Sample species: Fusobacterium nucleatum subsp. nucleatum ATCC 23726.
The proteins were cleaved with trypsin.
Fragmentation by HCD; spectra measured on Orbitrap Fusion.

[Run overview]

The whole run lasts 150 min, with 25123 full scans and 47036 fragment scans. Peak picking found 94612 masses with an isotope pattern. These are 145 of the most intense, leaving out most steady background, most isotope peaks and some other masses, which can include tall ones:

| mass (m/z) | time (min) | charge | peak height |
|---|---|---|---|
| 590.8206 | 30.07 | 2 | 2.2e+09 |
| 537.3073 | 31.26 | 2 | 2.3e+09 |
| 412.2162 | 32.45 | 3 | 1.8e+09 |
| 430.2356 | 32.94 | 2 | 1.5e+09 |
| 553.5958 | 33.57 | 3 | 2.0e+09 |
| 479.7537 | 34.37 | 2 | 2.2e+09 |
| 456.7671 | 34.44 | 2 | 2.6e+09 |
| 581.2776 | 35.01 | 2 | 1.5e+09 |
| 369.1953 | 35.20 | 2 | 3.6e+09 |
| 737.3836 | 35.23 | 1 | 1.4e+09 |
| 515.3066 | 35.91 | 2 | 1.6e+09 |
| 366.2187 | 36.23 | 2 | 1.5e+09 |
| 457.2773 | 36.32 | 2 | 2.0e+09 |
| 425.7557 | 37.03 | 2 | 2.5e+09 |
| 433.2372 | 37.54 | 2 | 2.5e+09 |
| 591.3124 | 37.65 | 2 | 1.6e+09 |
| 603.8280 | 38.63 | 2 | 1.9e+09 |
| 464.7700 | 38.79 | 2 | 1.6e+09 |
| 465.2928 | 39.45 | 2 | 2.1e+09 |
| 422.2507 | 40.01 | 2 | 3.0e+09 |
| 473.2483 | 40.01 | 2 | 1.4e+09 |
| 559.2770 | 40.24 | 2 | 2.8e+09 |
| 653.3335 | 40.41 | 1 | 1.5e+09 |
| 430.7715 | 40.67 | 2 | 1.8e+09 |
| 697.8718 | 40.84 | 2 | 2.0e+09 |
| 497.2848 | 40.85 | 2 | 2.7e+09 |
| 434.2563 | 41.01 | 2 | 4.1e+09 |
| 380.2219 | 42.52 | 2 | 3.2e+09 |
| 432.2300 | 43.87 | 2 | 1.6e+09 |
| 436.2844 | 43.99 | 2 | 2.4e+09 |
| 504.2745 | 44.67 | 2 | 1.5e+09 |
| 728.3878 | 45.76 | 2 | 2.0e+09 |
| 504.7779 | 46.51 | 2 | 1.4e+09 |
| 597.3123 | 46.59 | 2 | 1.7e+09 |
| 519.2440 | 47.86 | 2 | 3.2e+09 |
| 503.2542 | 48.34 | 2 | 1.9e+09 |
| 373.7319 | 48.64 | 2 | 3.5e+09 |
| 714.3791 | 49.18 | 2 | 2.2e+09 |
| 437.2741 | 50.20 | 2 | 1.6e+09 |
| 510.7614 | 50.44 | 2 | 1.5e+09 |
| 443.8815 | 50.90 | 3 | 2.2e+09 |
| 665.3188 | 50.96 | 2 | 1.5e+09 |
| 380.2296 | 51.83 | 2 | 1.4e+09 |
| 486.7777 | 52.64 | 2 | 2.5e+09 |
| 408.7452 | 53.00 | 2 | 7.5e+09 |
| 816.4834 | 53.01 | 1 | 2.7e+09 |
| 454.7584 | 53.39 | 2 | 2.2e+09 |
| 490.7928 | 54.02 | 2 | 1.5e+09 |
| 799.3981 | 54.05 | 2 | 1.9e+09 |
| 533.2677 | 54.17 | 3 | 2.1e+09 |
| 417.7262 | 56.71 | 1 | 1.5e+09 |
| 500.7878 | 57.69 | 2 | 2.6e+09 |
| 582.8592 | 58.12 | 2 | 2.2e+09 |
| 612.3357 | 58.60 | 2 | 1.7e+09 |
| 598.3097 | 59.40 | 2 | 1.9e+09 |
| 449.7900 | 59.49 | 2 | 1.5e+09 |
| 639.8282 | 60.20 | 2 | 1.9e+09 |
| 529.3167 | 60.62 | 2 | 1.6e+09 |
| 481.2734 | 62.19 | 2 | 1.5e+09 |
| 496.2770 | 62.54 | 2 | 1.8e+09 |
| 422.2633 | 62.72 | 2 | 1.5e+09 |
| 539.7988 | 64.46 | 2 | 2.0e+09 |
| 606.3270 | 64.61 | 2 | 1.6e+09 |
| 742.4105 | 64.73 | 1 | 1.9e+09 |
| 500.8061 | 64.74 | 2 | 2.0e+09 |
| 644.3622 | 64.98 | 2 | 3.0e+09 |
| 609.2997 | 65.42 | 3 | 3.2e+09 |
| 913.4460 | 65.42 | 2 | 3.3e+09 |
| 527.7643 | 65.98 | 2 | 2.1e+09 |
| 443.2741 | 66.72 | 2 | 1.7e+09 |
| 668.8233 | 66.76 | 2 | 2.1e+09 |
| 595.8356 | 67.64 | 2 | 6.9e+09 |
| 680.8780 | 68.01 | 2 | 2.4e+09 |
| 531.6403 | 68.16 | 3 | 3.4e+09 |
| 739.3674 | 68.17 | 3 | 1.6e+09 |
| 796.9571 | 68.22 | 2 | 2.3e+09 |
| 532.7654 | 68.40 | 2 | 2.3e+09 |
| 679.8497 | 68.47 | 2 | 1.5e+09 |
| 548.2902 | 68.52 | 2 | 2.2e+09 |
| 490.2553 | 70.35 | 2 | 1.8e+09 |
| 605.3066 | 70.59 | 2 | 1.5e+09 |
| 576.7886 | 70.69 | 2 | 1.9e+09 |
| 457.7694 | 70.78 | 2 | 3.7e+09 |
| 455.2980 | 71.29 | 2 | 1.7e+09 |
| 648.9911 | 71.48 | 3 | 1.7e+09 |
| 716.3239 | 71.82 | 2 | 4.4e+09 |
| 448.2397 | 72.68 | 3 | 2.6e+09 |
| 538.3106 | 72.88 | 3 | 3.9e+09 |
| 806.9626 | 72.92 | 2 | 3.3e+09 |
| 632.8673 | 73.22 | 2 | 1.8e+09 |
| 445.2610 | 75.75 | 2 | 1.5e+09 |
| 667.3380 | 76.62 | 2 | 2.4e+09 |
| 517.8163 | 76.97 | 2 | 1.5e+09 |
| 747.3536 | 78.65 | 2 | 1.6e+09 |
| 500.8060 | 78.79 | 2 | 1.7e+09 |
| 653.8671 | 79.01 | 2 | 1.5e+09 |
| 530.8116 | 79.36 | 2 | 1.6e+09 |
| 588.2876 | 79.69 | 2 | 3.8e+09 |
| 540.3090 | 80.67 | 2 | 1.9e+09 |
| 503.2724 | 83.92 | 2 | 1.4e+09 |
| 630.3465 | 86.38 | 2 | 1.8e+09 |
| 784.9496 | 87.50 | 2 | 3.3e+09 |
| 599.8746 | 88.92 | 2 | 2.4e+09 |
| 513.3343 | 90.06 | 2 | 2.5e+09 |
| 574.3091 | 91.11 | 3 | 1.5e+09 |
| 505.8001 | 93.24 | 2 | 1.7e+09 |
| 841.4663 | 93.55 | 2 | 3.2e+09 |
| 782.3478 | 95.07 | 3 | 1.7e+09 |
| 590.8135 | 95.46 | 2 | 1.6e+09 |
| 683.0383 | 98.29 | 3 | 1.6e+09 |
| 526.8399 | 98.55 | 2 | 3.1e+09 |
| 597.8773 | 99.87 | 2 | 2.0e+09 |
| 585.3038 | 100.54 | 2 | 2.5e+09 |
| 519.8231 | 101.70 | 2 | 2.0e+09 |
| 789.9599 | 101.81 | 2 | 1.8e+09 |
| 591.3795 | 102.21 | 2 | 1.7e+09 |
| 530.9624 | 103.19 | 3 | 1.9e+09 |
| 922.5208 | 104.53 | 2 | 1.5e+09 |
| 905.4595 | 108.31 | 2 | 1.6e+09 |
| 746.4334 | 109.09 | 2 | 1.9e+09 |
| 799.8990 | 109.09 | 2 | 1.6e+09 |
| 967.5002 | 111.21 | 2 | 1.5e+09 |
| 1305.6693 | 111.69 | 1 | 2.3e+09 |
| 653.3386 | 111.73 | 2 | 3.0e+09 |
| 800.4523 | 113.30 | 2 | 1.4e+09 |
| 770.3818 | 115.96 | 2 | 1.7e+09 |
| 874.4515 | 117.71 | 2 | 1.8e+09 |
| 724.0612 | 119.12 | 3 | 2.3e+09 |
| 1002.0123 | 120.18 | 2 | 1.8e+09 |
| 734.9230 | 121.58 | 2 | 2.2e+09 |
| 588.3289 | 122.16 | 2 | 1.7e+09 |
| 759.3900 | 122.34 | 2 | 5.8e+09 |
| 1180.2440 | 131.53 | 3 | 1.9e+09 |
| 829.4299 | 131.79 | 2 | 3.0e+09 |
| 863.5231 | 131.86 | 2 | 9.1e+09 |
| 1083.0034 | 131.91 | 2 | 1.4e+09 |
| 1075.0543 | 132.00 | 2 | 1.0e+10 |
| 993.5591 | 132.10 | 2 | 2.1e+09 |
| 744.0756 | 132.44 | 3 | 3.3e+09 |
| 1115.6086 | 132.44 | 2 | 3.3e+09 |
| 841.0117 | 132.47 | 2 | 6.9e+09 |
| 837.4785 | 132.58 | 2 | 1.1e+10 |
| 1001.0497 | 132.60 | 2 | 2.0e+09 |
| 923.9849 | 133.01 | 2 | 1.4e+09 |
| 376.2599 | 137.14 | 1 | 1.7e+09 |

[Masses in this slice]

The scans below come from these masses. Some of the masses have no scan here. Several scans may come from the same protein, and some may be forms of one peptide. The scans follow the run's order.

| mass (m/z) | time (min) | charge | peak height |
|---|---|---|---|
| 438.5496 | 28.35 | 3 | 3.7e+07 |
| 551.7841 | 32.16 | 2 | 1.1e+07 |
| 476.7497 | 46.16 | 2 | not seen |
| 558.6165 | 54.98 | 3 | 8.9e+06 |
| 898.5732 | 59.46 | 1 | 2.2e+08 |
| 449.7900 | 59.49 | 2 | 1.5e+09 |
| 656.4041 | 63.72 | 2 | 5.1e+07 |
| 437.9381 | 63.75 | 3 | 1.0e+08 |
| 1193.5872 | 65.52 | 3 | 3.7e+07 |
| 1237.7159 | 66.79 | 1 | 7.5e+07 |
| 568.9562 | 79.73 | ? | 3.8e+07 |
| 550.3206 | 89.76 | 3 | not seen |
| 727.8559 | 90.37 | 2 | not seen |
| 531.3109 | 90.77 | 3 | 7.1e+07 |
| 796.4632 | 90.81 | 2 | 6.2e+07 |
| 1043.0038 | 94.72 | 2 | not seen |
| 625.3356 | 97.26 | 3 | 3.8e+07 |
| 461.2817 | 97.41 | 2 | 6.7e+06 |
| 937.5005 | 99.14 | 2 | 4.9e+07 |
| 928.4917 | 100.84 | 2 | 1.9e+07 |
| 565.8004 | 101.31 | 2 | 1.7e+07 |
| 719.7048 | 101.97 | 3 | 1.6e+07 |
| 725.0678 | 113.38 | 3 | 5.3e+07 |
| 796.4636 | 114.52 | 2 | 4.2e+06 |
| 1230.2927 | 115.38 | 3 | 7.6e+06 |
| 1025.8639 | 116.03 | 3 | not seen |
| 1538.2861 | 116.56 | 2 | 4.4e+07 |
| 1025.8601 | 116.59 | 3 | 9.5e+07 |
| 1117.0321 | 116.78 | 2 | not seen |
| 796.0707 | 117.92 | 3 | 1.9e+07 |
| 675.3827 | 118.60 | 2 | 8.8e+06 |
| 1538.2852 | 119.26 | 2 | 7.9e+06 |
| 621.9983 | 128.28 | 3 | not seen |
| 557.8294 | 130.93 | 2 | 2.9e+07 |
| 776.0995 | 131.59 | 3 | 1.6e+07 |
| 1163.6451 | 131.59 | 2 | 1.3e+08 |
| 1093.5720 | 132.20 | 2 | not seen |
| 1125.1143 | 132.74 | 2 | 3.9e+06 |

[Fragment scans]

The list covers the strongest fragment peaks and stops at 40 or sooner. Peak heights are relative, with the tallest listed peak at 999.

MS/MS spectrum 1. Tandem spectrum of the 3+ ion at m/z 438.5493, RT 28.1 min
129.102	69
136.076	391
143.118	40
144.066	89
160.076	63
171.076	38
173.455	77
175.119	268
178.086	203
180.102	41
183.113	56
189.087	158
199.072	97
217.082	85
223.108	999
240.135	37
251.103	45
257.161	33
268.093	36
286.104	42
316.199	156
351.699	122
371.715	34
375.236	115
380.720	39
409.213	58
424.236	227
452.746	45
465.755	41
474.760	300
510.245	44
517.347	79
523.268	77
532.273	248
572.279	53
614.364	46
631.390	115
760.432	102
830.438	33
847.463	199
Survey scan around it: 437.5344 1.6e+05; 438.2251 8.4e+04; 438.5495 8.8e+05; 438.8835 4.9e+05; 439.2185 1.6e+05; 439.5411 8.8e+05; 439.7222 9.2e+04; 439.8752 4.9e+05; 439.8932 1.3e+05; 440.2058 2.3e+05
First choice: YSDTSTIEELR
ID confidence: 80%
Source protein: SNF2 family N-terminal domain protein (HMPREF0397_0344, D5RAV9), if the peptide is right
Assignments:
* 175.119 = y1
* 760.432 = y6
* 380.720 = y6++
* 847.463 = y7
* 424.236 = y7++
* 474.760 = y8++
* 532.273 = y9++
* 251.103 = b2
* 371.715 = y6-H2O++
* 830.438 = y7-NH3
* 465.755 = y8-H2O++
* 523.268 = y9-H2O++
* 223.108 = a2
* 136.076 = imm. Y

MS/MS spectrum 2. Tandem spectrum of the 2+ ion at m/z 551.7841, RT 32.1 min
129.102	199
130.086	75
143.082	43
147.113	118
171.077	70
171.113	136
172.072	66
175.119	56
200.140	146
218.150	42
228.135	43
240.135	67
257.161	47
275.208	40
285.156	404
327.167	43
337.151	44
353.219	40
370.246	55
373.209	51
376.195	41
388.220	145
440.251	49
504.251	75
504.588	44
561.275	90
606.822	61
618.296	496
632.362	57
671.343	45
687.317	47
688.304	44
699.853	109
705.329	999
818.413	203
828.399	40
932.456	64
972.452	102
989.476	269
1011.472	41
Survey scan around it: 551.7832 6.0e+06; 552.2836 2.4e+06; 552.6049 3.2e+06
First choice: IGNLSGGQNSR
ID confidence: 99%
Source protein: ABC transporter, ATP-binding protein (uup, D5RCY8)
Assignments:
* 175.119 = y1
* 376.195 = y3
* 504.251 = y4
* 561.275 = y5
* 618.296 = y6
* 705.329 = y7
* 818.413 = y8
* 932.456 = y9
* 989.476 = y10
* 171.113 = b2
* 285.156 = b3
* 687.317 = y7-H2O
* 688.304 = y7-NH3
* 972.452 = y10-NH3
* 257.161 = a3
* 172.072 = internal GN
* 200.140 = internal NL-CO
* 228.135 = internal NL

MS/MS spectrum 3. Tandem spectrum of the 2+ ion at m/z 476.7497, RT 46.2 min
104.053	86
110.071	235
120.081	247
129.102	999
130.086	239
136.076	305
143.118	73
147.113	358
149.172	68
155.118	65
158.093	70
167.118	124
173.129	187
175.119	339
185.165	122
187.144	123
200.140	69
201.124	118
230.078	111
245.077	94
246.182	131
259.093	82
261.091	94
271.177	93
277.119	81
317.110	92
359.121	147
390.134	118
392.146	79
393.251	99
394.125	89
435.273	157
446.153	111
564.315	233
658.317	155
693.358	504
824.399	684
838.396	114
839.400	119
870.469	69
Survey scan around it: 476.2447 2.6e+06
First choice: KMEEFIR
ID confidence: 99%
Source protein: ABC transporter, ATP-binding protein (uup, D5RCY8)
Assignments:
* 175.119 = y1
* 435.273 = y3
* 564.315 = y4
* 693.358 = y5
* 824.399 = y6
* 158.093 = y1-NH3
* 271.177 = y2-NH3
* 390.134 = internal MEE
* 104.053 = imm. M
* 120.081 = imm. F

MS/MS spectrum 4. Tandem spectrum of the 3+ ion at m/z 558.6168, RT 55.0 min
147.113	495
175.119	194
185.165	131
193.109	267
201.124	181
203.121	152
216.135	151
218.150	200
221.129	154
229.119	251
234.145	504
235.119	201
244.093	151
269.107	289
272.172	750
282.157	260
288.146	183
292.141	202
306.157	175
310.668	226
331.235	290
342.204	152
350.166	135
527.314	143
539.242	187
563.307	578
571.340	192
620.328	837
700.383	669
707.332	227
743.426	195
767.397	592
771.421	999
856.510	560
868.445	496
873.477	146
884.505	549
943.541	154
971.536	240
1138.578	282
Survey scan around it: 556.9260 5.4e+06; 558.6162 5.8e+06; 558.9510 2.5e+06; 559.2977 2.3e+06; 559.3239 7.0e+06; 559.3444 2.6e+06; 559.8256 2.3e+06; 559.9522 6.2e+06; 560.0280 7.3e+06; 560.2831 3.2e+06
First choice: APHMVGGGVTFGPH(cam)PR
ID confidence: 75%
Source protein: Large ribosomal subunit protein uL4 (rplD, Q8RIF6), if the peptide is right
Assignments:
* 175.119 = y1
* 272.172 = y2
* 563.307 = y4
* 282.157 = y4++
* 620.328 = y5
* 310.668 = y5++
* 767.397 = y6
* 868.445 = y7
* 1138.578 = y11
* 306.157 = b3
* 707.332 = b8
* 288.146 = b3-H2O

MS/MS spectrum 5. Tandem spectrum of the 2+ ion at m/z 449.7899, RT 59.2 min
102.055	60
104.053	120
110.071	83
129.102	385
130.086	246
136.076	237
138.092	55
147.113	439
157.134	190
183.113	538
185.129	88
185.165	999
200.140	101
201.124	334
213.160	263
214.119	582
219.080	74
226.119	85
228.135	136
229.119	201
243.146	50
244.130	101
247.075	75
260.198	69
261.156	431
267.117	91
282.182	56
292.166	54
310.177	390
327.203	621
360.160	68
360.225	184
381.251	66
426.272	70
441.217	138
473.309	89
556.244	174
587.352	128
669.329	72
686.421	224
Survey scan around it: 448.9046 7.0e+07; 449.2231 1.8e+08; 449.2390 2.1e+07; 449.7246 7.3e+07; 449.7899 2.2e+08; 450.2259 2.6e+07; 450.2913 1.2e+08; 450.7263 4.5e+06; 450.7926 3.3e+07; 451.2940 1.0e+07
First choice: VIVNLVNK
ID confidence: 99%
Source protein: Large ribosomal subunit protein uL4 (rplD, Q8RIF6)
Assignments:
* 147.113 = y1
* 261.156 = y2
* 360.225 = y3
* 473.309 = y4
* 587.352 = y5
* 686.421 = y6
* 213.160 = b2
* 426.272 = b4
* 129.102 = y1-H2O
* 130.086 = y1-NH3
* 243.146 = y2-H2O
* 244.130 = y2-NH3
* 185.165 = a2
* 327.203 = internal IVN

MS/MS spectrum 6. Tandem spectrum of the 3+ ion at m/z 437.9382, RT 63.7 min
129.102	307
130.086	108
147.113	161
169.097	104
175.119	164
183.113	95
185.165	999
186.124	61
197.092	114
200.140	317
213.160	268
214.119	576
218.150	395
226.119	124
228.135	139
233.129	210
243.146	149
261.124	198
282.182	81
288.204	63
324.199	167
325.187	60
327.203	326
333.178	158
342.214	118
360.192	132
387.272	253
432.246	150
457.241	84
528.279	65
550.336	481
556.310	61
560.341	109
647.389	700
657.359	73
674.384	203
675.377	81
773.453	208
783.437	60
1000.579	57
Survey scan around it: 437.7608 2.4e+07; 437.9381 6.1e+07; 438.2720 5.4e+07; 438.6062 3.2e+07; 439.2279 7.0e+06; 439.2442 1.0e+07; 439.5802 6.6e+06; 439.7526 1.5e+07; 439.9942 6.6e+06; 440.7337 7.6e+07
Relative to scan 5, this peptide measures about 413.23 Da heavier. Recurring here: that scan's b2 and y1. Moved by the same mass: that scan's y2 to 674.384 (y6 here), y3 to 773.453 (y7 here), y5 to 1000.579 (y9 here).
First choice: VIVNLVNKVDAK
ID confidence: 99%
Source protein: Large ribosomal subunit protein uL4 (rplD, Q8RIF6)
Assignments:
* 147.113 = y1
* 218.150 = y2
* 333.178 = y3
* 432.246 = y4
* 560.341 = y5
* 674.384 = y6
* 773.453 = y7
* 1000.579 = y9
* 213.160 = b2
* 129.102 = y1-H2O
* 130.086 = y1-NH3
* 200.140 = y2-H2O
* 657.359 = y6-NH3
* 185.165 = a2
* 186.124 = internal VN-CO
* 214.119 = internal VN
* 243.146 = internal NK
* 327.203 = internal IVN
* 342.214 = internal VNK
* 457.241 = internal NKVD
Likely interfering peptide: AGVPYVIR, 2+, precursor 437.76. Ions: y1 175.119, b3 228.135, y2 288.204, b4 325.187, y3 387.272, y4 550.336, y5 647.389

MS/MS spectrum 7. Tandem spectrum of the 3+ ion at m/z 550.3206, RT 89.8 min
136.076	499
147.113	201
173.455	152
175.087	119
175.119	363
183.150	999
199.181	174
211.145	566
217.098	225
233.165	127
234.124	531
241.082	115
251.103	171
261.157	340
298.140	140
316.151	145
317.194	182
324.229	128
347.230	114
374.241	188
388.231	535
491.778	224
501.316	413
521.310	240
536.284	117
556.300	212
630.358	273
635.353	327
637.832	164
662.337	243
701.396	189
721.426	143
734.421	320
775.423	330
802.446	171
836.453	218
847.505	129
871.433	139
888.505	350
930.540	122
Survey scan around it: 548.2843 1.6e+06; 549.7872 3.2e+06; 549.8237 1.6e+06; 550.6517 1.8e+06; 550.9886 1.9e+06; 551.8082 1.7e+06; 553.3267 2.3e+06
First choice: VVLH(cam)EVLTAELAAAR
ID confidence: 65%
Source protein: Large ribosomal subunit protein uL4 (rplD, Q8RIF6), if the peptide is right
Assignments:
* 175.119 = y1
* 317.194 = y3
* 388.231 = y4
* 501.316 = y5
* 630.358 = y6
* 701.396 = y7
* 802.446 = y8
* 635.353 = b5
* 734.421 = b6
* 847.505 = b7
* 930.540 = b8-H2O
* 536.284 = internal VLH(cam)E

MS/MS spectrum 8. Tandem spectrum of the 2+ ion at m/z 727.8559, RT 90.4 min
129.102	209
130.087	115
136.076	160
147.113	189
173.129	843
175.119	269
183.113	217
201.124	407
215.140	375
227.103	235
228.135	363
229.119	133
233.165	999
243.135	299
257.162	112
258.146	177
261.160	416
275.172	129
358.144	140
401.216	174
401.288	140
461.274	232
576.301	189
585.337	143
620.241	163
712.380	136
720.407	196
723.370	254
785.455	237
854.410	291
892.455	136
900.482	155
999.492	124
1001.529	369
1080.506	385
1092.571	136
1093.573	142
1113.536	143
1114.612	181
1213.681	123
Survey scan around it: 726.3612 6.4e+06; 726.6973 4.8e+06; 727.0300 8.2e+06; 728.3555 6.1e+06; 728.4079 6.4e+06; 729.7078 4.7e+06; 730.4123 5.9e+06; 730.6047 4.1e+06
First choice: FLNPEMFDSVQK
ID confidence: 99%
Source protein: SNF2 family N-terminal domain protein (HMPREF0397_0344, D5RAV9)
Assignments:
* 147.113 = y1
* 275.172 = y2
* 461.274 = y4
* 576.301 = y5
* 723.370 = y6
* 854.410 = y7
* 1080.506 = y9
* 261.160 = b2
* 129.102 = y1-H2O
* 130.087 = y1-NH3
* 257.162 = y2-H2O
* 258.146 = y2-NH3
* 233.165 = a2
* 358.144 = internal PEM
* 620.241 = internal PEMFD
Likely interfering peptide: EIVITDSIALPER, 2+, precursor 728.41. Ions: y1 175.119, b2 243.135, y3 401.216, y5 585.337, y7 785.455, y8 900.482, y9 1001.529, y10 1114.612, y11 1213.681

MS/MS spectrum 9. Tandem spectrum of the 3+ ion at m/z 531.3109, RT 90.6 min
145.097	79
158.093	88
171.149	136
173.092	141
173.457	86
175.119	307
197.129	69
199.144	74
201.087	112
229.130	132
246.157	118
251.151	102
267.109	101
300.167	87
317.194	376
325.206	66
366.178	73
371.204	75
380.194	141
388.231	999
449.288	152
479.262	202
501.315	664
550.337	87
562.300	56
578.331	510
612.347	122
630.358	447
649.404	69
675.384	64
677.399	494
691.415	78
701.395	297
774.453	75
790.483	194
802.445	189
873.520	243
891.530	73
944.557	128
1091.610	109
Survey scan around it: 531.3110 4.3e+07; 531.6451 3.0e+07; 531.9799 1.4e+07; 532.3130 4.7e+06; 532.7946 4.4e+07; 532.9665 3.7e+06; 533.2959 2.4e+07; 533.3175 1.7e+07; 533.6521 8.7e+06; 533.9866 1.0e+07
First choice: VVLHEVLTAELAAAR
ID confidence: 99%
Source protein: Large ribosomal subunit protein uL4 (rplD, Q8RIF6)
Assignments:
* 175.119 = y1
* 246.157 = y2
* 317.194 = y3
* 388.231 = y4
* 501.315 = y5
* 630.358 = y6
* 701.395 = y7
* 802.445 = y8
* 199.144 = b2
* 449.288 = b4
* 578.331 = b5
* 677.399 = b6
* 790.483 = b7
* 891.530 = b8
* 1091.610 = b10
* 158.093 = y1-NH3
* 229.130 = y2-NH3
* 300.167 = y3-NH3
* 371.204 = y4-NH3
* 612.347 = y6-H2O
* 873.520 = b8-H2O
* 944.557 = b9-H2O
* 171.149 = a2
* 550.337 = a5
* 649.404 = a6
* 145.097 = internal TA-CO
* 173.092 = internal TA
* 201.087 = internal AE
* 251.151 = internal LH
* 267.109 = internal HE
* 366.178 = internal HEV
* 380.194 = internal LHE
* 479.262 = internal VLHE

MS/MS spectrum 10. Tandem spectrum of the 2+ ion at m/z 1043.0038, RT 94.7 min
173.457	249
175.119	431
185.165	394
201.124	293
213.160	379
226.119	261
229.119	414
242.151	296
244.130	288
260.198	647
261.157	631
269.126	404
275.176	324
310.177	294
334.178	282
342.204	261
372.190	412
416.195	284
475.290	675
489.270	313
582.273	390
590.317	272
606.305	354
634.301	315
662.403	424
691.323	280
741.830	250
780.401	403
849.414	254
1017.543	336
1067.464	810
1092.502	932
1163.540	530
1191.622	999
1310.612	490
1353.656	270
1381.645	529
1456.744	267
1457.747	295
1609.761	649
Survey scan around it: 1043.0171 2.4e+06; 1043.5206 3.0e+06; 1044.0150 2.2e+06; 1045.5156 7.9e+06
First choice: LGYYHGDFNPGNFLVENK with an M+1 precursor
ID confidence: 90%
Source protein: Lipopolysaccharide biosynthesis protein (FN1240, Q8RE78)
Assignments:
* 261.157 = y2
* 489.270 = y4
* 1017.543 = y9
* 334.178 = b3
* 634.301 = b5
* 691.323 = b6
* 1067.464 = b9
* 741.830 = b13++
* 244.130 = y2-NH3
* 372.190 = y3-H2O
* 606.305 = a5
* 269.126 = internal NPG
* 342.204 = internal LVE
* 416.195 = internal FNPG

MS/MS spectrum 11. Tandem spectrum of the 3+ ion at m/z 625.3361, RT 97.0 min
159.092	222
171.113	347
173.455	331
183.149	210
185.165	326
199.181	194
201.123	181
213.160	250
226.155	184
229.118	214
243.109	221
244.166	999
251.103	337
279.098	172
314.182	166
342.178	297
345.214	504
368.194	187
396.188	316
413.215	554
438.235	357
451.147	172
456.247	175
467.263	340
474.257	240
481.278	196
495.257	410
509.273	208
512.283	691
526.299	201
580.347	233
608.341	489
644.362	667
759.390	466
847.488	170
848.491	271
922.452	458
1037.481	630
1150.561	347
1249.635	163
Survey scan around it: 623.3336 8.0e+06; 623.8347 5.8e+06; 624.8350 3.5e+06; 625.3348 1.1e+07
First choice: VAAGNVLVLDYDGIETPK
ID confidence: 99%
Source protein: Large ribosomal subunit protein uL4 (rplD, Q8RIF6)
Assignments:
* 244.166 = y2
* 345.214 = y3
* 474.257 = y4
* 644.362 = y6
* 759.390 = y7
* 922.452 = y8
* 1037.481 = y9
* 1150.561 = y10
* 1249.635 = y11
* 171.113 = b2
* 413.215 = b5
* 512.283 = b6
* 226.155 = y2-H2O
* 456.247 = y4-H2O
* 229.118 = y4-NH3++
* 396.188 = b5-NH3
* 495.257 = b6-NH3
* 608.341 = b7-NH3
* 185.165 = internal VL-CO
* 213.160 = internal VL
* 243.109 = internal AGN
* 251.103 = internal DY-CO
* 279.098 = internal DY
* 342.178 = internal AGNV
* 451.147 = internal DYDG

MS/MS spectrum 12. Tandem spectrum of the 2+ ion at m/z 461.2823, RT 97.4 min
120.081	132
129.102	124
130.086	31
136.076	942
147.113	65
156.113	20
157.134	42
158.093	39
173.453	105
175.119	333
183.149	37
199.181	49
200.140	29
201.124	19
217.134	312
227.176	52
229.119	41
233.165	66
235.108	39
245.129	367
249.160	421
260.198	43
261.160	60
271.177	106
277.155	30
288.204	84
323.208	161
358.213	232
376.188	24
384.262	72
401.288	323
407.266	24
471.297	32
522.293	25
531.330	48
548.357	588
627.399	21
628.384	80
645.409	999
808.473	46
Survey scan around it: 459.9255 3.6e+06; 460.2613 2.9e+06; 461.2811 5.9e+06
First choice: IYPFLLR
ID confidence: 99%
Source protein: SNF2 family N-terminal domain protein (HMPREF0397_0344, D5RAV9)
Assignments:
* 175.119 = y1
* 288.204 = y2
* 401.288 = y3
* 548.357 = y4
* 645.409 = y5
* 323.208 = y5++
* 808.473 = y6
* 277.155 = b2
* 158.093 = y1-NH3
* 271.177 = y2-NH3
* 384.262 = y3-NH3
* 531.330 = y4-NH3
* 628.384 = y5-NH3
* 249.160 = a2
* 199.181 = internal LL-CO
* 217.134 = internal PF-CO
* 227.176 = internal LL
* 233.165 = internal FL-CO
* 245.129 = internal PF
* 261.160 = internal FL
* 358.213 = internal PFL
* 471.297 = internal PFLL
* 120.081 = imm. F
* 136.076 = imm. Y

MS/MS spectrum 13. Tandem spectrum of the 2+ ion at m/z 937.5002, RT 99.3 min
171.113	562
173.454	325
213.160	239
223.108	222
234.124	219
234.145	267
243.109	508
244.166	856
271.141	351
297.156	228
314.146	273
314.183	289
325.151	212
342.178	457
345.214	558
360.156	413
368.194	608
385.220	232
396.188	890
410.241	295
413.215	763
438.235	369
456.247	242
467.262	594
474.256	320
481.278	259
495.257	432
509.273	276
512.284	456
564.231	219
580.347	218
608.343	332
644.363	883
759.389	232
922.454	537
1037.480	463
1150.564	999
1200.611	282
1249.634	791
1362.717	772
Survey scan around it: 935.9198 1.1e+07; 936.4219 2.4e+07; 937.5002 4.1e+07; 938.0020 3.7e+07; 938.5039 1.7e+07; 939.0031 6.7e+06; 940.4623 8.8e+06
The same neutral mass as scan 11, at another charge, but 2 min later. Shared peaks include that scan's y3, y4, y6, y7, y8, y9, y10 and y11.
First choice: VAAGNVLVLDYDGIETPK
ID confidence: 99%
Source protein: Large ribosomal subunit protein uL4 (rplD, Q8RIF6)
Assignments:
* 244.166 = y2
* 345.214 = y3
* 474.256 = y4
* 644.363 = y6
* 759.389 = y7
* 922.454 = y8
* 1037.480 = y9
* 1150.564 = y10
* 1249.634 = y11
* 1362.717 = y12
* 171.113 = b2
* 413.215 = b5
* 512.284 = b6
* 456.247 = y4-H2O
* 396.188 = b5-NH3
* 495.257 = b6-NH3
* 608.343 = b7-NH3
* 385.220 = a5
* 213.160 = internal VL
* 243.109 = internal AGN
* 271.141 = internal GNV
* 314.146 = internal AAGN
* 342.178 = internal AGNV

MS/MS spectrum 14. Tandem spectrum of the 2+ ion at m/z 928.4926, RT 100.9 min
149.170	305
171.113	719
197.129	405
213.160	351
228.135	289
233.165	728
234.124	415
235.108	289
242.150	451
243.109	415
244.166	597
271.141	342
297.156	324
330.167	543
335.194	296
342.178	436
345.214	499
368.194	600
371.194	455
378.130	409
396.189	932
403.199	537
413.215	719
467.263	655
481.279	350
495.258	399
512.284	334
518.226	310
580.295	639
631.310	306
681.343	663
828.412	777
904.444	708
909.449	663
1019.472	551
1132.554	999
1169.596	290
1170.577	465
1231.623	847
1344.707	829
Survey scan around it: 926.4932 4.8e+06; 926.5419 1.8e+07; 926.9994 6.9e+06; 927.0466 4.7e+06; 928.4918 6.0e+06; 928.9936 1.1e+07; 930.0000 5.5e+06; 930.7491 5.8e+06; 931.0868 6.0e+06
Compared with scan 13, the neutral mass is about 18.02 Da lighter. The peaks in common include scan 13's b2, b5, b6, y2 and y3. Shifted by that mass: scan 13's y8 to 904.444, y9 to 1019.472, y10 to 1132.554, y11 to 1231.623, y12 to 1344.707.
First choice: VAAGNVLVLDYD(-h2o)GIETPK
ID confidence: 55%
Next best: VAAGNVLVLDYDGIE(-h2o)TPK (confidence 30%)
Source protein: Large ribosomal subunit protein uL4 (rplD, Q8RIF6)
Assignments for the leading candidate:
* 244.166 = y2
* 345.214 = y3
* 904.444 = y8
* 1019.472 = y9
* 1132.554 = y10
* 1231.623 = y11
* 1344.707 = y12
* 171.113 = b2
* 242.150 = b3
* 413.215 = b5
* 512.284 = b6
* 396.189 = b5-NH3
* 495.258 = b6-NH3
* 213.160 = internal VL
* 243.109 = internal AGN
* 271.141 = internal GNV
* 342.178 = internal AGNV

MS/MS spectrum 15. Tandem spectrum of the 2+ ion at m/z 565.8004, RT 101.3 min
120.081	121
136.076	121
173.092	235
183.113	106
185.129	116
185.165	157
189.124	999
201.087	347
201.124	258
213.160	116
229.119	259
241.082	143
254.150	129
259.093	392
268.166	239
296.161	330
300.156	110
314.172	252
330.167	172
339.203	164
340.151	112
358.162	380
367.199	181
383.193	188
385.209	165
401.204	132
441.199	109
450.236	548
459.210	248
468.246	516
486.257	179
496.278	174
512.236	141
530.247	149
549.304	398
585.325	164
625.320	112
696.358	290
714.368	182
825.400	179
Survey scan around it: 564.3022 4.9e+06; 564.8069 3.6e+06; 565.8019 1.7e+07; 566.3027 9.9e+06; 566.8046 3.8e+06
First choice: EALATVEEVLG
ID confidence: 99%
Source protein: Large ribosomal subunit protein uL4 (rplD, Q8RIF6)
Assignments:
* 189.124 = y2
* 201.087 = b2
* 314.172 = b3
* 385.209 = b4
* 486.257 = b5
* 585.325 = b6
* 714.368 = b7
* 296.161 = b3-H2O
* 367.199 = b4-H2O
* 468.246 = b5-H2O
* 696.358 = b7-H2O
* 825.400 = b8-H2O
* 173.092 = a2
* 183.113 = internal TV-H2O
* 185.129 = internal AL
* 185.165 = internal VL-CO
* 201.124 = internal TV
* 213.160 = internal VL
* 229.119 = internal VE
* 241.082 = internal EE-H2O
* 259.093 = internal EE
* 330.167 = internal TVE
* 340.151 = internal VEE-H2O
* 358.162 = internal VEE
* 401.204 = internal ATVE
* 459.210 = internal TVEE

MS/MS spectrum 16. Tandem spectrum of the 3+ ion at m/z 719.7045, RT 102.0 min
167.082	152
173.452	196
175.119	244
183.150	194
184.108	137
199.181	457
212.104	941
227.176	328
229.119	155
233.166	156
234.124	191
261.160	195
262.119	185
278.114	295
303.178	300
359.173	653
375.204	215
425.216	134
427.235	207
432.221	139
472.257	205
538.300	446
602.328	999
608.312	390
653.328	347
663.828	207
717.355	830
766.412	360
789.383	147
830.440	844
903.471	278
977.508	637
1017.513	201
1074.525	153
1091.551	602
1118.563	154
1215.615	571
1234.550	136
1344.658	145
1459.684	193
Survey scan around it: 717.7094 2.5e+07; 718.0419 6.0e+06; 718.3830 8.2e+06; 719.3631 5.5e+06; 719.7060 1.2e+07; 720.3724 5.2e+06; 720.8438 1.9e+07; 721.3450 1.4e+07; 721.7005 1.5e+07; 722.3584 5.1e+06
First choice: PNFLILDEPTNHLDIYSR
ID confidence: 99%
Source protein: ABC transporter, ATP-binding protein (uup, D5RCY8)
Assignments:
* 175.119 = y1
* 425.216 = y3
* 538.300 = y4
* 653.328 = y5
* 766.412 = y6
* 903.471 = y7
* 1017.513 = y8
* 1118.563 = y9
* 1215.615 = y10
* 608.312 = y10++
* 1344.658 = y11
* 1459.684 = y12
* 212.104 = b2
* 359.173 = b3
* 472.257 = b4
* 663.828 = y11-H2O++
* 184.108 = a2
* 199.181 = internal LI-CO
* 227.176 = internal LI
* 229.119 = internal LD
* 233.166 = internal FL-CO
* 234.124 = internal NF-CO
* 261.160 = internal FL
* 262.119 = internal NF
* 375.204 = internal NFL

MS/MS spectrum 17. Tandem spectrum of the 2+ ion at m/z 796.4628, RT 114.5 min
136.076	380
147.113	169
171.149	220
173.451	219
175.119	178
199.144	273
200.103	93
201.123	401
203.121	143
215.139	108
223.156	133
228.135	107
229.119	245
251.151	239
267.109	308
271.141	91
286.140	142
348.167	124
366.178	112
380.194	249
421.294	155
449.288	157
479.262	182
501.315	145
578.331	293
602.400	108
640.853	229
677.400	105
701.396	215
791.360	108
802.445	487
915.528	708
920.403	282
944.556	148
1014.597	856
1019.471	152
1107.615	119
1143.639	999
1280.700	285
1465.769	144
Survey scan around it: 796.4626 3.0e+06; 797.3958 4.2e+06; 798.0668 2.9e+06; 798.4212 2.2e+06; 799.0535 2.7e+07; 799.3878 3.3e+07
The same neutral mass as scan 9, at another charge, but 24 min later. The peaks in common include scan 9's b2, b4, b5, b6, y1, y5, y7 and y8.
First choice: VVLHEVLTAELAAAR
ID confidence: 99%
Source protein: Large ribosomal subunit protein uL4 (rplD, Q8RIF6)
Assignments:
* 175.119 = y1
* 501.315 = y5
* 701.396 = y7
* 802.445 = y8
* 915.528 = y9
* 1014.597 = y10
* 1143.639 = y11
* 1280.700 = y12
* 640.853 = y12++
* 199.144 = b2
* 449.288 = b4
* 578.331 = b5
* 677.400 = b6
* 944.556 = b9-H2O
* 171.149 = a2
* 421.294 = a4
* 201.123 = internal EV-CO
* 215.139 = internal LT
* 223.156 = internal LH-CO
* 229.119 = internal EV
* 251.151 = internal LH
* 267.109 = internal HE
* 348.167 = internal HEV-H2O
* 366.178 = internal HEV
* 380.194 = internal LHE
* 479.262 = internal VLHE

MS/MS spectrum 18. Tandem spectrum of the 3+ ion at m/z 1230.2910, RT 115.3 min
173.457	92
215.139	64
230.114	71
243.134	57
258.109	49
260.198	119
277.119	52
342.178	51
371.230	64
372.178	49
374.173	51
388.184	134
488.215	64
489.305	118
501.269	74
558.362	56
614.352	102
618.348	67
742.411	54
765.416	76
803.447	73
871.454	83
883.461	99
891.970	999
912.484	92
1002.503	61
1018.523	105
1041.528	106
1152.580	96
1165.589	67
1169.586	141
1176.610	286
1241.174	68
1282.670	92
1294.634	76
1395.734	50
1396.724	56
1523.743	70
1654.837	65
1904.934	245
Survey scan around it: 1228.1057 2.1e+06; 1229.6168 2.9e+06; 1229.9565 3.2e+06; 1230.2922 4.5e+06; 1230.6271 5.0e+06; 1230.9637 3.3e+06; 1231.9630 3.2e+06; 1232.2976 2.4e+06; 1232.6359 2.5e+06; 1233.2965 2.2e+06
First choice: not identified

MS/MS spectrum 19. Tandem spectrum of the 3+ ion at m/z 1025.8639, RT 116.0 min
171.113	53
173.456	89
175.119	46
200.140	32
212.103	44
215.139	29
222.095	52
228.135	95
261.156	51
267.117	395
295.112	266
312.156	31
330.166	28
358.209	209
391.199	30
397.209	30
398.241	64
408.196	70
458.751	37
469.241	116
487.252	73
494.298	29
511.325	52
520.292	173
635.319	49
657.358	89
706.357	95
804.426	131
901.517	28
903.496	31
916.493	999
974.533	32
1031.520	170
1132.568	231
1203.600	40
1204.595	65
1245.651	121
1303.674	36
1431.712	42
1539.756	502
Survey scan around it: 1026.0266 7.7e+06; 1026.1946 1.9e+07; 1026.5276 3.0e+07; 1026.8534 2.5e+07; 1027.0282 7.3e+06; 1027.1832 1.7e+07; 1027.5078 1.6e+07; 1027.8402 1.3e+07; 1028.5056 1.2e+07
First choice: AVLNIYNLAGEQTGTVEVNDAVFGIEPNK
ID confidence: 90%
Source protein: Large ribosomal subunit protein uL4 (rplD, Q8RIF6)
Assignments:
* 261.156 = y2
* 358.209 = y3
* 487.252 = y4
* 657.358 = y6
* 804.426 = y7
* 903.496 = y8
* 974.533 = y9
* 1203.600 = y11
* 1431.712 = y13
* 171.113 = b2
* 398.241 = b4
* 511.325 = b5
* 901.517 = b8
* 469.241 = y4-H2O
* 494.298 = b5-NH3
* 312.156 = internal TVE-H2O
* 330.166 = internal TVE
* 391.199 = internal NIY
* 397.209 = internal GIEP

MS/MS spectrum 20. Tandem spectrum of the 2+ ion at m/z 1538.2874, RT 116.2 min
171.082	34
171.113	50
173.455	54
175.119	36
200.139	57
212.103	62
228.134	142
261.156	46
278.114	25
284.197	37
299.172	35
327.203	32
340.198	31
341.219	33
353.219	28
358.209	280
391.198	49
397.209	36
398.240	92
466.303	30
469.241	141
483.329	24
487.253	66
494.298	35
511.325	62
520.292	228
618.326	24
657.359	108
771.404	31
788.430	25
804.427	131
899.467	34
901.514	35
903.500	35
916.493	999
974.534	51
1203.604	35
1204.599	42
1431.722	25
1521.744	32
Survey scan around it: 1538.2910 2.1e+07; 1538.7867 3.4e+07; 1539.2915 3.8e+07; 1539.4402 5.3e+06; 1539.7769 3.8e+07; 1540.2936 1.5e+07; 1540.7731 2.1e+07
The same neutral mass as scan 19, at another charge and at about the same time. Recurring here: that scan's y3, y4, y6, y7, y8, y9, y11 and y13.
First choice: AVLNIYNLAGEQTGTVEVNDAVFGIEPNK
ID confidence: 99%
Source protein: Large ribosomal subunit protein uL4 (rplD, Q8RIF6)
Assignments:
* 261.156 = y2
* 358.209 = y3
* 487.253 = y4
* 657.359 = y6
* 804.427 = y7
* 903.500 = y8
* 974.534 = y9
* 1203.604 = y11
* 1431.722 = y13
* 171.113 = b2
* 284.197 = b3
* 398.240 = b4
* 511.325 = b5
* 788.430 = b7
* 901.514 = b8
* 340.198 = y3-H2O
* 469.241 = y4-H2O
* 494.298 = b5-NH3
* 771.404 = b7-NH3
* 483.329 = a5
* 299.172 = internal NLA
* 327.203 = internal VLN
* 341.219 = internal LNI
* 391.198 = internal NIY
* 397.209 = internal GIEP
* 1204.599 = y11 M+1

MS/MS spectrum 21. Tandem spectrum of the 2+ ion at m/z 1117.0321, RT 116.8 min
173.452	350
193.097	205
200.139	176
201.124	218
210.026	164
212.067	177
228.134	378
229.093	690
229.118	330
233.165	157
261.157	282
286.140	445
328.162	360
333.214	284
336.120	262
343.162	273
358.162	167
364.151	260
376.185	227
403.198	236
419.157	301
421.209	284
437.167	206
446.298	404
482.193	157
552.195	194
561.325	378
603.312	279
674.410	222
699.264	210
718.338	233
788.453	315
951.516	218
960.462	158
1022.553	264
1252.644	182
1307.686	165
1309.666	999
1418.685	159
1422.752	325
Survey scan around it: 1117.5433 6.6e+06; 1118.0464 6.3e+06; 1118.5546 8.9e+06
First choice: NNVDELMSLQEELDNLDNK
ID confidence: 80%
Source protein: ABC transporter, ATP-binding protein (uup, D5RCY8), if the peptide is right
Assignments:
* 261.157 = y2
* 376.185 = y3
* 603.312 = y5
* 718.338 = y6
* 960.462 = y8
* 229.093 = b2
* 328.162 = b3
* 212.067 = b2-NH3
* 343.162 = internal LDN
* 358.162 = internal DEL

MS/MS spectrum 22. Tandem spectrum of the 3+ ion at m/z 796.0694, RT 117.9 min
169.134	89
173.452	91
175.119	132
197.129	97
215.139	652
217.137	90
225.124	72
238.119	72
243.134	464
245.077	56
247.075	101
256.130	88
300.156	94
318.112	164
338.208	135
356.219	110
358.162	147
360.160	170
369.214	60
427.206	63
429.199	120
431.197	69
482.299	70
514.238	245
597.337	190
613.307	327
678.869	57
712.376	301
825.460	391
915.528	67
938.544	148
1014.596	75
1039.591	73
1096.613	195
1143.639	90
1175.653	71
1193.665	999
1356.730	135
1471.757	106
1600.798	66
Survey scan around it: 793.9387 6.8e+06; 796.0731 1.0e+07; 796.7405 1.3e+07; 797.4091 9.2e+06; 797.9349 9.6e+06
First choice: EILMDALEDYPGTILVVSHDR
ID confidence: 99%
Source protein: ABC transporter, ATP-binding protein (uup, D5RCY8)
Assignments:
* 175.119 = y1
* 427.206 = y3
* 514.238 = y4
* 613.307 = y5
* 712.376 = y6
* 825.460 = y7
* 938.544 = y8
* 1039.591 = y9
* 1096.613 = y10
* 1193.665 = y11
* 597.337 = y11++
* 1356.730 = y12
* 678.869 = y12++
* 1471.757 = y13
* 1600.798 = y14
* 243.134 = b2
* 356.219 = b3
* 1175.653 = y11-H2O
* 225.124 = b2-H2O
* 338.208 = b3-H2O
* 215.139 = a2
* 238.119 = internal PGT-H2O
* 245.077 = internal ED
* 247.075 = internal MD
* 256.130 = internal PGT
* 300.156 = internal DAL
* 318.112 = internal MDA
* 358.162 = internal LED
* 360.160 = internal LMD
* 369.214 = internal PGTI
* 429.199 = internal DALE
* 431.197 = internal LMDA
* 482.299 = internal PGTIL

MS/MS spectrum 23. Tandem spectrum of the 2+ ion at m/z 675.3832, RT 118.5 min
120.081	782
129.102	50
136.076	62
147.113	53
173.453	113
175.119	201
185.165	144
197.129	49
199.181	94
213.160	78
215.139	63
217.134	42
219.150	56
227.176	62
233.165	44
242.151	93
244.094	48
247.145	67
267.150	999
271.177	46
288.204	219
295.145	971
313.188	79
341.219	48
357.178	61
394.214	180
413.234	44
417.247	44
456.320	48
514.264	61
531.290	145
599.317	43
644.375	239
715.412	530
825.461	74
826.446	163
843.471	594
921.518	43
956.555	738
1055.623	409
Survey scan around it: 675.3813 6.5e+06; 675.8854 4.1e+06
First choice: FFVLQAINELR
ID confidence: 99%
Source protein: SNF2 family N-terminal domain protein (HMPREF0397_0344, D5RAV9)
Assignments:
* 175.119 = y1
* 288.204 = y2
* 417.247 = y3
* 531.290 = y4
* 644.375 = y5
* 715.412 = y6
* 843.471 = y7
* 956.555 = y8
* 1055.623 = y9
* 295.145 = b2
* 394.214 = b3
* 271.177 = y2-NH3
* 514.264 = y4-NH3
* 825.461 = y7-H2O
* 826.446 = y7-NH3
* 413.234 = y7-H2O++
* 267.150 = a2
* 185.165 = internal VL-CO
* 213.160 = internal VL
* 219.150 = internal FV-CO
* 242.151 = internal LQ
* 244.094 = internal NE
* 247.145 = internal FV
* 313.188 = internal LQA
* 341.219 = internal VLQ
* 357.178 = internal INE
* 120.081 = imm. F

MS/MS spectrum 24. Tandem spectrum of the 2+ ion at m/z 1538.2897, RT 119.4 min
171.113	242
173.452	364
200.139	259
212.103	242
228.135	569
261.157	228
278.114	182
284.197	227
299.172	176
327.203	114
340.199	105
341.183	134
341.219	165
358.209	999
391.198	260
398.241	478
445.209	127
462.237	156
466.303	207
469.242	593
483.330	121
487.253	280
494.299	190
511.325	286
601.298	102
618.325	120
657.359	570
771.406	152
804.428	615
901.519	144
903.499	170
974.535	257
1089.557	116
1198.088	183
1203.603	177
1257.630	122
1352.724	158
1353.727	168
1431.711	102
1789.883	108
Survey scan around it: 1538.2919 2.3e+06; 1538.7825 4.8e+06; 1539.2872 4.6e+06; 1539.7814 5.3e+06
The same precursor as scan 20, but 3 min later. The peaks in common include scan 20's y3, y4, y6, y7, y8, y9, y11 and y13.
First choice: AVLNIYNLAGEQTGTVEVNDAVFGIEPNK
ID confidence: 99%
Source protein: Large ribosomal subunit protein uL4 (rplD, Q8RIF6)
Assignments:
* 261.157 = y2
* 358.209 = y3
* 487.253 = y4
* 657.359 = y6
* 804.428 = y7
* 903.499 = y8
* 974.535 = y9
* 1089.557 = y10
* 1203.603 = y11
* 1431.711 = y13
* 171.113 = b2
* 284.197 = b3
* 398.241 = b4
* 511.325 = b5
* 901.519 = b8
* 340.199 = y3-H2O
* 341.183 = y3-NH3
* 469.242 = y4-H2O
* 494.299 = b5-NH3
* 771.406 = b7-NH3
* 483.330 = a5
* 200.139 = internal LN-CO
* 212.103 = internal PN
* 228.135 = internal LN
* 278.114 = internal YN
* 299.172 = internal NLA
* 327.203 = internal VLN
* 341.219 = internal LNI
* 391.198 = internal NIY
* 462.237 = internal YNLA

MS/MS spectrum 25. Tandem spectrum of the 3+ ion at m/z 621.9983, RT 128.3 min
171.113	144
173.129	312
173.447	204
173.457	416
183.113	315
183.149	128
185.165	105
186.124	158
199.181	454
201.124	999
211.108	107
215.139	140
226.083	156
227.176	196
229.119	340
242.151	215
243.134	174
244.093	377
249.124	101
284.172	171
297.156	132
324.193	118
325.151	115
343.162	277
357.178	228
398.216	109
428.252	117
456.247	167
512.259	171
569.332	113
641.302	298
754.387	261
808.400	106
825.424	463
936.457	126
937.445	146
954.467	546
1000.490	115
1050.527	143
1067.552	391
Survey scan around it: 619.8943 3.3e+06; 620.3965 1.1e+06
First choice: EVLIENVIEAIENNHK
ID confidence: 99%
Source protein: SNF2 family N-terminal domain protein (HMPREF0397_0344, D5RAV9)
Assignments:
* 284.172 = y2
* 398.216 = y3
* 512.259 = y4
* 641.302 = y5
* 754.387 = y6
* 825.424 = y7
* 954.467 = y8
* 1067.552 = y9
* 229.119 = b2
* 808.400 = y7-NH3
* 936.457 = y8-H2O
* 937.445 = y8-NH3
* 1050.527 = y9-NH3
* 211.108 = b2-H2O
* 324.193 = b3-H2O
* 201.124 = a2
* 199.181 = internal LI-CO
* 215.139 = internal IE-CO
* 226.083 = internal EN-H2O
* 227.176 = internal LI
* 243.134 = internal IE
* 244.093 = internal EN
* 325.151 = internal ENV-H2O
* 343.162 = internal ENV
* 357.178 = internal IEN
* 456.247 = internal IENV

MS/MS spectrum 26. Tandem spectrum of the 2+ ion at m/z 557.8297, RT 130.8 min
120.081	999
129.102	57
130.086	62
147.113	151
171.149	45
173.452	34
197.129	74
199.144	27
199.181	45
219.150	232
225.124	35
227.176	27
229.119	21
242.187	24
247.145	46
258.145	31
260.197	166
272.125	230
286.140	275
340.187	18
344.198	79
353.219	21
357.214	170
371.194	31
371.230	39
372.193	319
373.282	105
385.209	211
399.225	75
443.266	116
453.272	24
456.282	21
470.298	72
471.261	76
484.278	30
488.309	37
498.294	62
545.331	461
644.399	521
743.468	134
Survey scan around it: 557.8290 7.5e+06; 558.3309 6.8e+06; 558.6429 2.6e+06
First choice: (pyro)-QLFVVGDLIK
ID confidence: 99%
Source protein: Large ribosomal subunit protein uL4 (rplD, Q8RIF6)
Assignments:
* 147.113 = y1
* 260.197 = y2
* 373.282 = y3
* 488.309 = y4
* 545.331 = y5
* 644.399 = y6
* 743.468 = y7
* 225.124 = b2
* 372.193 = b3
* 471.261 = b4
* 129.102 = y1-H2O
* 130.086 = y1-NH3
* 242.187 = y2-H2O
* 470.298 = y4-H2O
* 197.129 = a2
* 344.198 = a3
* 443.266 = a4
* 171.149 = internal VV-CO
* 199.144 = internal VV
* 199.181 = internal LI-CO
* 219.150 = internal FV-CO
* 227.176 = internal LI
* 229.119 = internal DL
* 247.145 = internal FV
* 272.125 = internal VGD
* 286.140 = internal GDL
* 371.194 = internal VVGD
* 385.209 = internal VGDL
* 399.225 = internal GDLI
* 120.081 = imm. F

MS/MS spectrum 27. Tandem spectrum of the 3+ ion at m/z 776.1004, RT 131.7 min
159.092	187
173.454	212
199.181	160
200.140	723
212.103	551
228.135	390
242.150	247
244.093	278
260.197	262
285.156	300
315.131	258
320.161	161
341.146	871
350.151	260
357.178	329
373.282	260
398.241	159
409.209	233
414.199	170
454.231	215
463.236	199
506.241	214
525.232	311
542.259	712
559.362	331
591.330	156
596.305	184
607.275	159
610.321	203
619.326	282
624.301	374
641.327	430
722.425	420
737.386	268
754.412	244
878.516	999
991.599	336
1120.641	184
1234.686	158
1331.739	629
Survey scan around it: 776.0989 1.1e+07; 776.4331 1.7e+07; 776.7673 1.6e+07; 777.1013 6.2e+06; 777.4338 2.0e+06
First choice: NLENAVILQPNEIGVYWLLK
ID confidence: 99%
Source protein: Large ribosomal subunit protein uL4 (rplD, Q8RIF6)
Assignments:
* 260.197 = y2
* 373.282 = y3
* 559.362 = y4
* 722.425 = y5
* 878.516 = y7
* 991.599 = y8
* 1120.641 = y9
* 1234.686 = y10
* 1331.739 = y11
* 228.135 = b2
* 357.178 = b3
* 542.259 = b5
* 641.327 = b6
* 754.412 = b7
* 525.232 = b5-NH3
* 624.301 = b6-NH3
* 737.386 = b7-NH3
* 200.140 = a2
* 212.103 = internal PN
* 242.150 = internal LQ
* 244.093 = internal EN
* 285.156 = internal NAV
* 315.131 = internal ENA
* 320.161 = internal GVY
* 341.146 = internal PNE
* 350.151 = internal YW
* 398.241 = internal NAVI
* 414.199 = internal ENAV
* 454.231 = internal PNEI
* 463.236 = internal YWL
* 506.241 = internal GVYW
* 610.321 = internal PNEIGV
* 159.092 = imm. W

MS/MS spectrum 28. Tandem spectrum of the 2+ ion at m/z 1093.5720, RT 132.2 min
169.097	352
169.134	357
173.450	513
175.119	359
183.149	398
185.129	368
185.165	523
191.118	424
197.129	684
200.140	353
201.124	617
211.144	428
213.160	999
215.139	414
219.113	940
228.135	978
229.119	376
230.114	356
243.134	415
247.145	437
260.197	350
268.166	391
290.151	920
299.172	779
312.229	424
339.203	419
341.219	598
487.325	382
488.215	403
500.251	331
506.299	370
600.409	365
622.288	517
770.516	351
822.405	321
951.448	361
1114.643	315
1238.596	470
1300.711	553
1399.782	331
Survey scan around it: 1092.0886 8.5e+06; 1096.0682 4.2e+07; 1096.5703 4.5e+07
First choice: VLVFVNYLSSIESIC(cam)DSLK
ID confidence: 90%
Source protein: SNF2 family N-terminal domain protein (HMPREF0397_0344, D5RAV9)
Assignments:
* 260.197 = y2
* 622.288 = y5
* 822.405 = y7
* 951.448 = y8
* 1238.596 = y11
* 213.160 = b2
* 312.229 = b3
* 185.165 = a2

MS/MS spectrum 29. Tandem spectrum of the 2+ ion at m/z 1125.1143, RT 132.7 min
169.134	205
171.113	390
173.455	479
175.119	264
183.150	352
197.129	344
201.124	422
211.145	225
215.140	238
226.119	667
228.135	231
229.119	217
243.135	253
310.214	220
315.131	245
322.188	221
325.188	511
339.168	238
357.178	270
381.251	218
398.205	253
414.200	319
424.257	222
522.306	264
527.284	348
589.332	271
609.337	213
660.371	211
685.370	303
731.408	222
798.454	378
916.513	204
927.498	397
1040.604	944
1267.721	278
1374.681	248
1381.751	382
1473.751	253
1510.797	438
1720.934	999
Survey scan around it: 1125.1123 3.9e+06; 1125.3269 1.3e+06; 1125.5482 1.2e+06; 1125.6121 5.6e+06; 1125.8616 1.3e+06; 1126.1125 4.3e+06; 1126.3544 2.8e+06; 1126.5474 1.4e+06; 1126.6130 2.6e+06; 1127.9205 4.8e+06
First choice: VALSGTPIENNLLELYSLFR
ID confidence: 99%
Source protein: SNF2 family N-terminal domain protein (HMPREF0397_0344, D5RAV9)
Assignments:
* 175.119 = y1
* 322.188 = y2
* 522.306 = y4
* 685.370 = y5
* 798.454 = y6
* 927.498 = y7
* 1267.721 = y10
* 1381.751 = y11
* 1510.797 = y12
* 1720.934 = y14
* 171.113 = b2
Likely interfering peptide: ELNFC(cam)IVDEVDSILIDEAR, 2+, precursor 1125.55. Ions: b2 243.135, b3 357.178, y8 916.513, y12 1374.681, y13 1473.751

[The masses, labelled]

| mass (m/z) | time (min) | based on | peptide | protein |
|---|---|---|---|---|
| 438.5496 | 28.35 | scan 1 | YSDTSTIEELR (uncertain) | SNF2 family N-terminal domain protein (D5RAV9), if the peptide is right |
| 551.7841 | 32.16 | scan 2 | IGNLSGGQNSR | uup |
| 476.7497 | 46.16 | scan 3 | KMEEFIR | uup |
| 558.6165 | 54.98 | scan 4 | APHMVGGGVTFGPH(cam)PR (uncertain) | rplD, if the peptide is right |
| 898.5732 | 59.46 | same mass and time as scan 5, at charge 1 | VIVNLVNK | rplD |
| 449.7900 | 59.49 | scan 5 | VIVNLVNK | rplD |
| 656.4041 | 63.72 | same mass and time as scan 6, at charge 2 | VIVNLVNKVDAK | rplD |
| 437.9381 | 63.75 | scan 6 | VIVNLVNKVDAK | rplD |
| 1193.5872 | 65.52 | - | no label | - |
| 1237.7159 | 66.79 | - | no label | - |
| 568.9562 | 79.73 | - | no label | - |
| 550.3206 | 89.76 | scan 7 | VVLH(cam)EVLTAELAAAR (uncertain) | rplD, if the peptide is right |
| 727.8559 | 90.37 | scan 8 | FLNPEMFDSVQK | SNF2 family N-terminal domain protein (D5RAV9) |
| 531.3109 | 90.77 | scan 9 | VVLHEVLTAELAAAR | rplD |
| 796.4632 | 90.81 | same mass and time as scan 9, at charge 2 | VVLHEVLTAELAAAR | rplD |
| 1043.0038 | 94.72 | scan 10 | LGYYHGDFNPGNFLVENK with an M+1 precursor | Lipopolysaccharide biosynthesis protein (Q8RE78) |
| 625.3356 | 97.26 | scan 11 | VAAGNVLVLDYDGIETPK | rplD |
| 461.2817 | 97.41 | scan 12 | IYPFLLR | SNF2 family N-terminal domain protein (D5RAV9) |
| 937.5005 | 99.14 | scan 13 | VAAGNVLVLDYDGIETPK | rplD |
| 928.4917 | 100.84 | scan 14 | VAAGNVLVLDYD(-h2o)GIETPK (site uncertain) | rplD |
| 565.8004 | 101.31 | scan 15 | EALATVEEVLG | rplD |
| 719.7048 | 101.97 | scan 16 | PNFLILDEPTNHLDIYSR | uup |
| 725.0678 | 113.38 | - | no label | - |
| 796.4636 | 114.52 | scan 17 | VVLHEVLTAELAAAR | rplD |
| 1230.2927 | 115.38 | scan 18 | no label | - |
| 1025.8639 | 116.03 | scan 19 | AVLNIYNLAGEQTGTVEVNDAVFGIEPNK | rplD |
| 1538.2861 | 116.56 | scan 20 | AVLNIYNLAGEQTGTVEVNDAVFGIEPNK | rplD |
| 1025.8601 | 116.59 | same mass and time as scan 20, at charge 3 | AVLNIYNLAGEQTGTVEVNDAVFGIEPNK | rplD |
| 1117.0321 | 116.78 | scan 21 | NNVDELMSLQEELDNLDNK (uncertain) | uup, if the peptide is right |
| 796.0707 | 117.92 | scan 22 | EILMDALEDYPGTILVVSHDR | uup |
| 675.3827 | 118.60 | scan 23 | FFVLQAINELR | SNF2 family N-terminal domain protein (D5RAV9) |
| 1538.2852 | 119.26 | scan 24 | AVLNIYNLAGEQTGTVEVNDAVFGIEPNK | rplD |
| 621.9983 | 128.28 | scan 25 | EVLIENVIEAIENNHK | SNF2 family N-terminal domain protein (D5RAV9) |
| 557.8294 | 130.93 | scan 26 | (pyro)-QLFVVGDLIK | rplD |
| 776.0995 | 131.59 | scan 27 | NLENAVILQPNEIGVYWLLK | rplD |
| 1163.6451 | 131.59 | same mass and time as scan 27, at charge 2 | NLENAVILQPNEIGVYWLLK | rplD |
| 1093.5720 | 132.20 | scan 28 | VLVFVNYLSSIESIC(cam)DSLK | SNF2 family N-terminal domain protein (D5RAV9) |
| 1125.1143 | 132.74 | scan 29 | VALSGTPIENNLLELYSLFR | SNF2 family N-terminal domain protein (D5RAV9) |

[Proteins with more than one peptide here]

- Scans 2, 3, 16 and 22: 4 peptides of ABC transporter, ATP-binding protein (uup, D5RCY8). These scans cover residues 166-176, 277-283 and 466-504 of its 631 residues. Scan 21 may belong here too.
- Scans 5, 6, 9, 11, 13, 14, 15, 17, 19, 20, 24, 26 and 27: 8 peptides of Large ribosomal subunit protein uL4 (rplD, Q8RIF6). These scans cover residues 2-45, 118-135, 138-149, 152-161, 171-190 and 199-209 of its 209 residues. Scans 4 and 7 may belong here too.
- Scans 8, 12, 23, 25, 28 and 29: 6 peptides of SNF2 family N-terminal domain protein (HMPREF0397_0344, D5RAV9). These scans cover residues 590-621, 646-652, 706-716 and 735-769 of its 899 residues. Scan 1 may belong here too.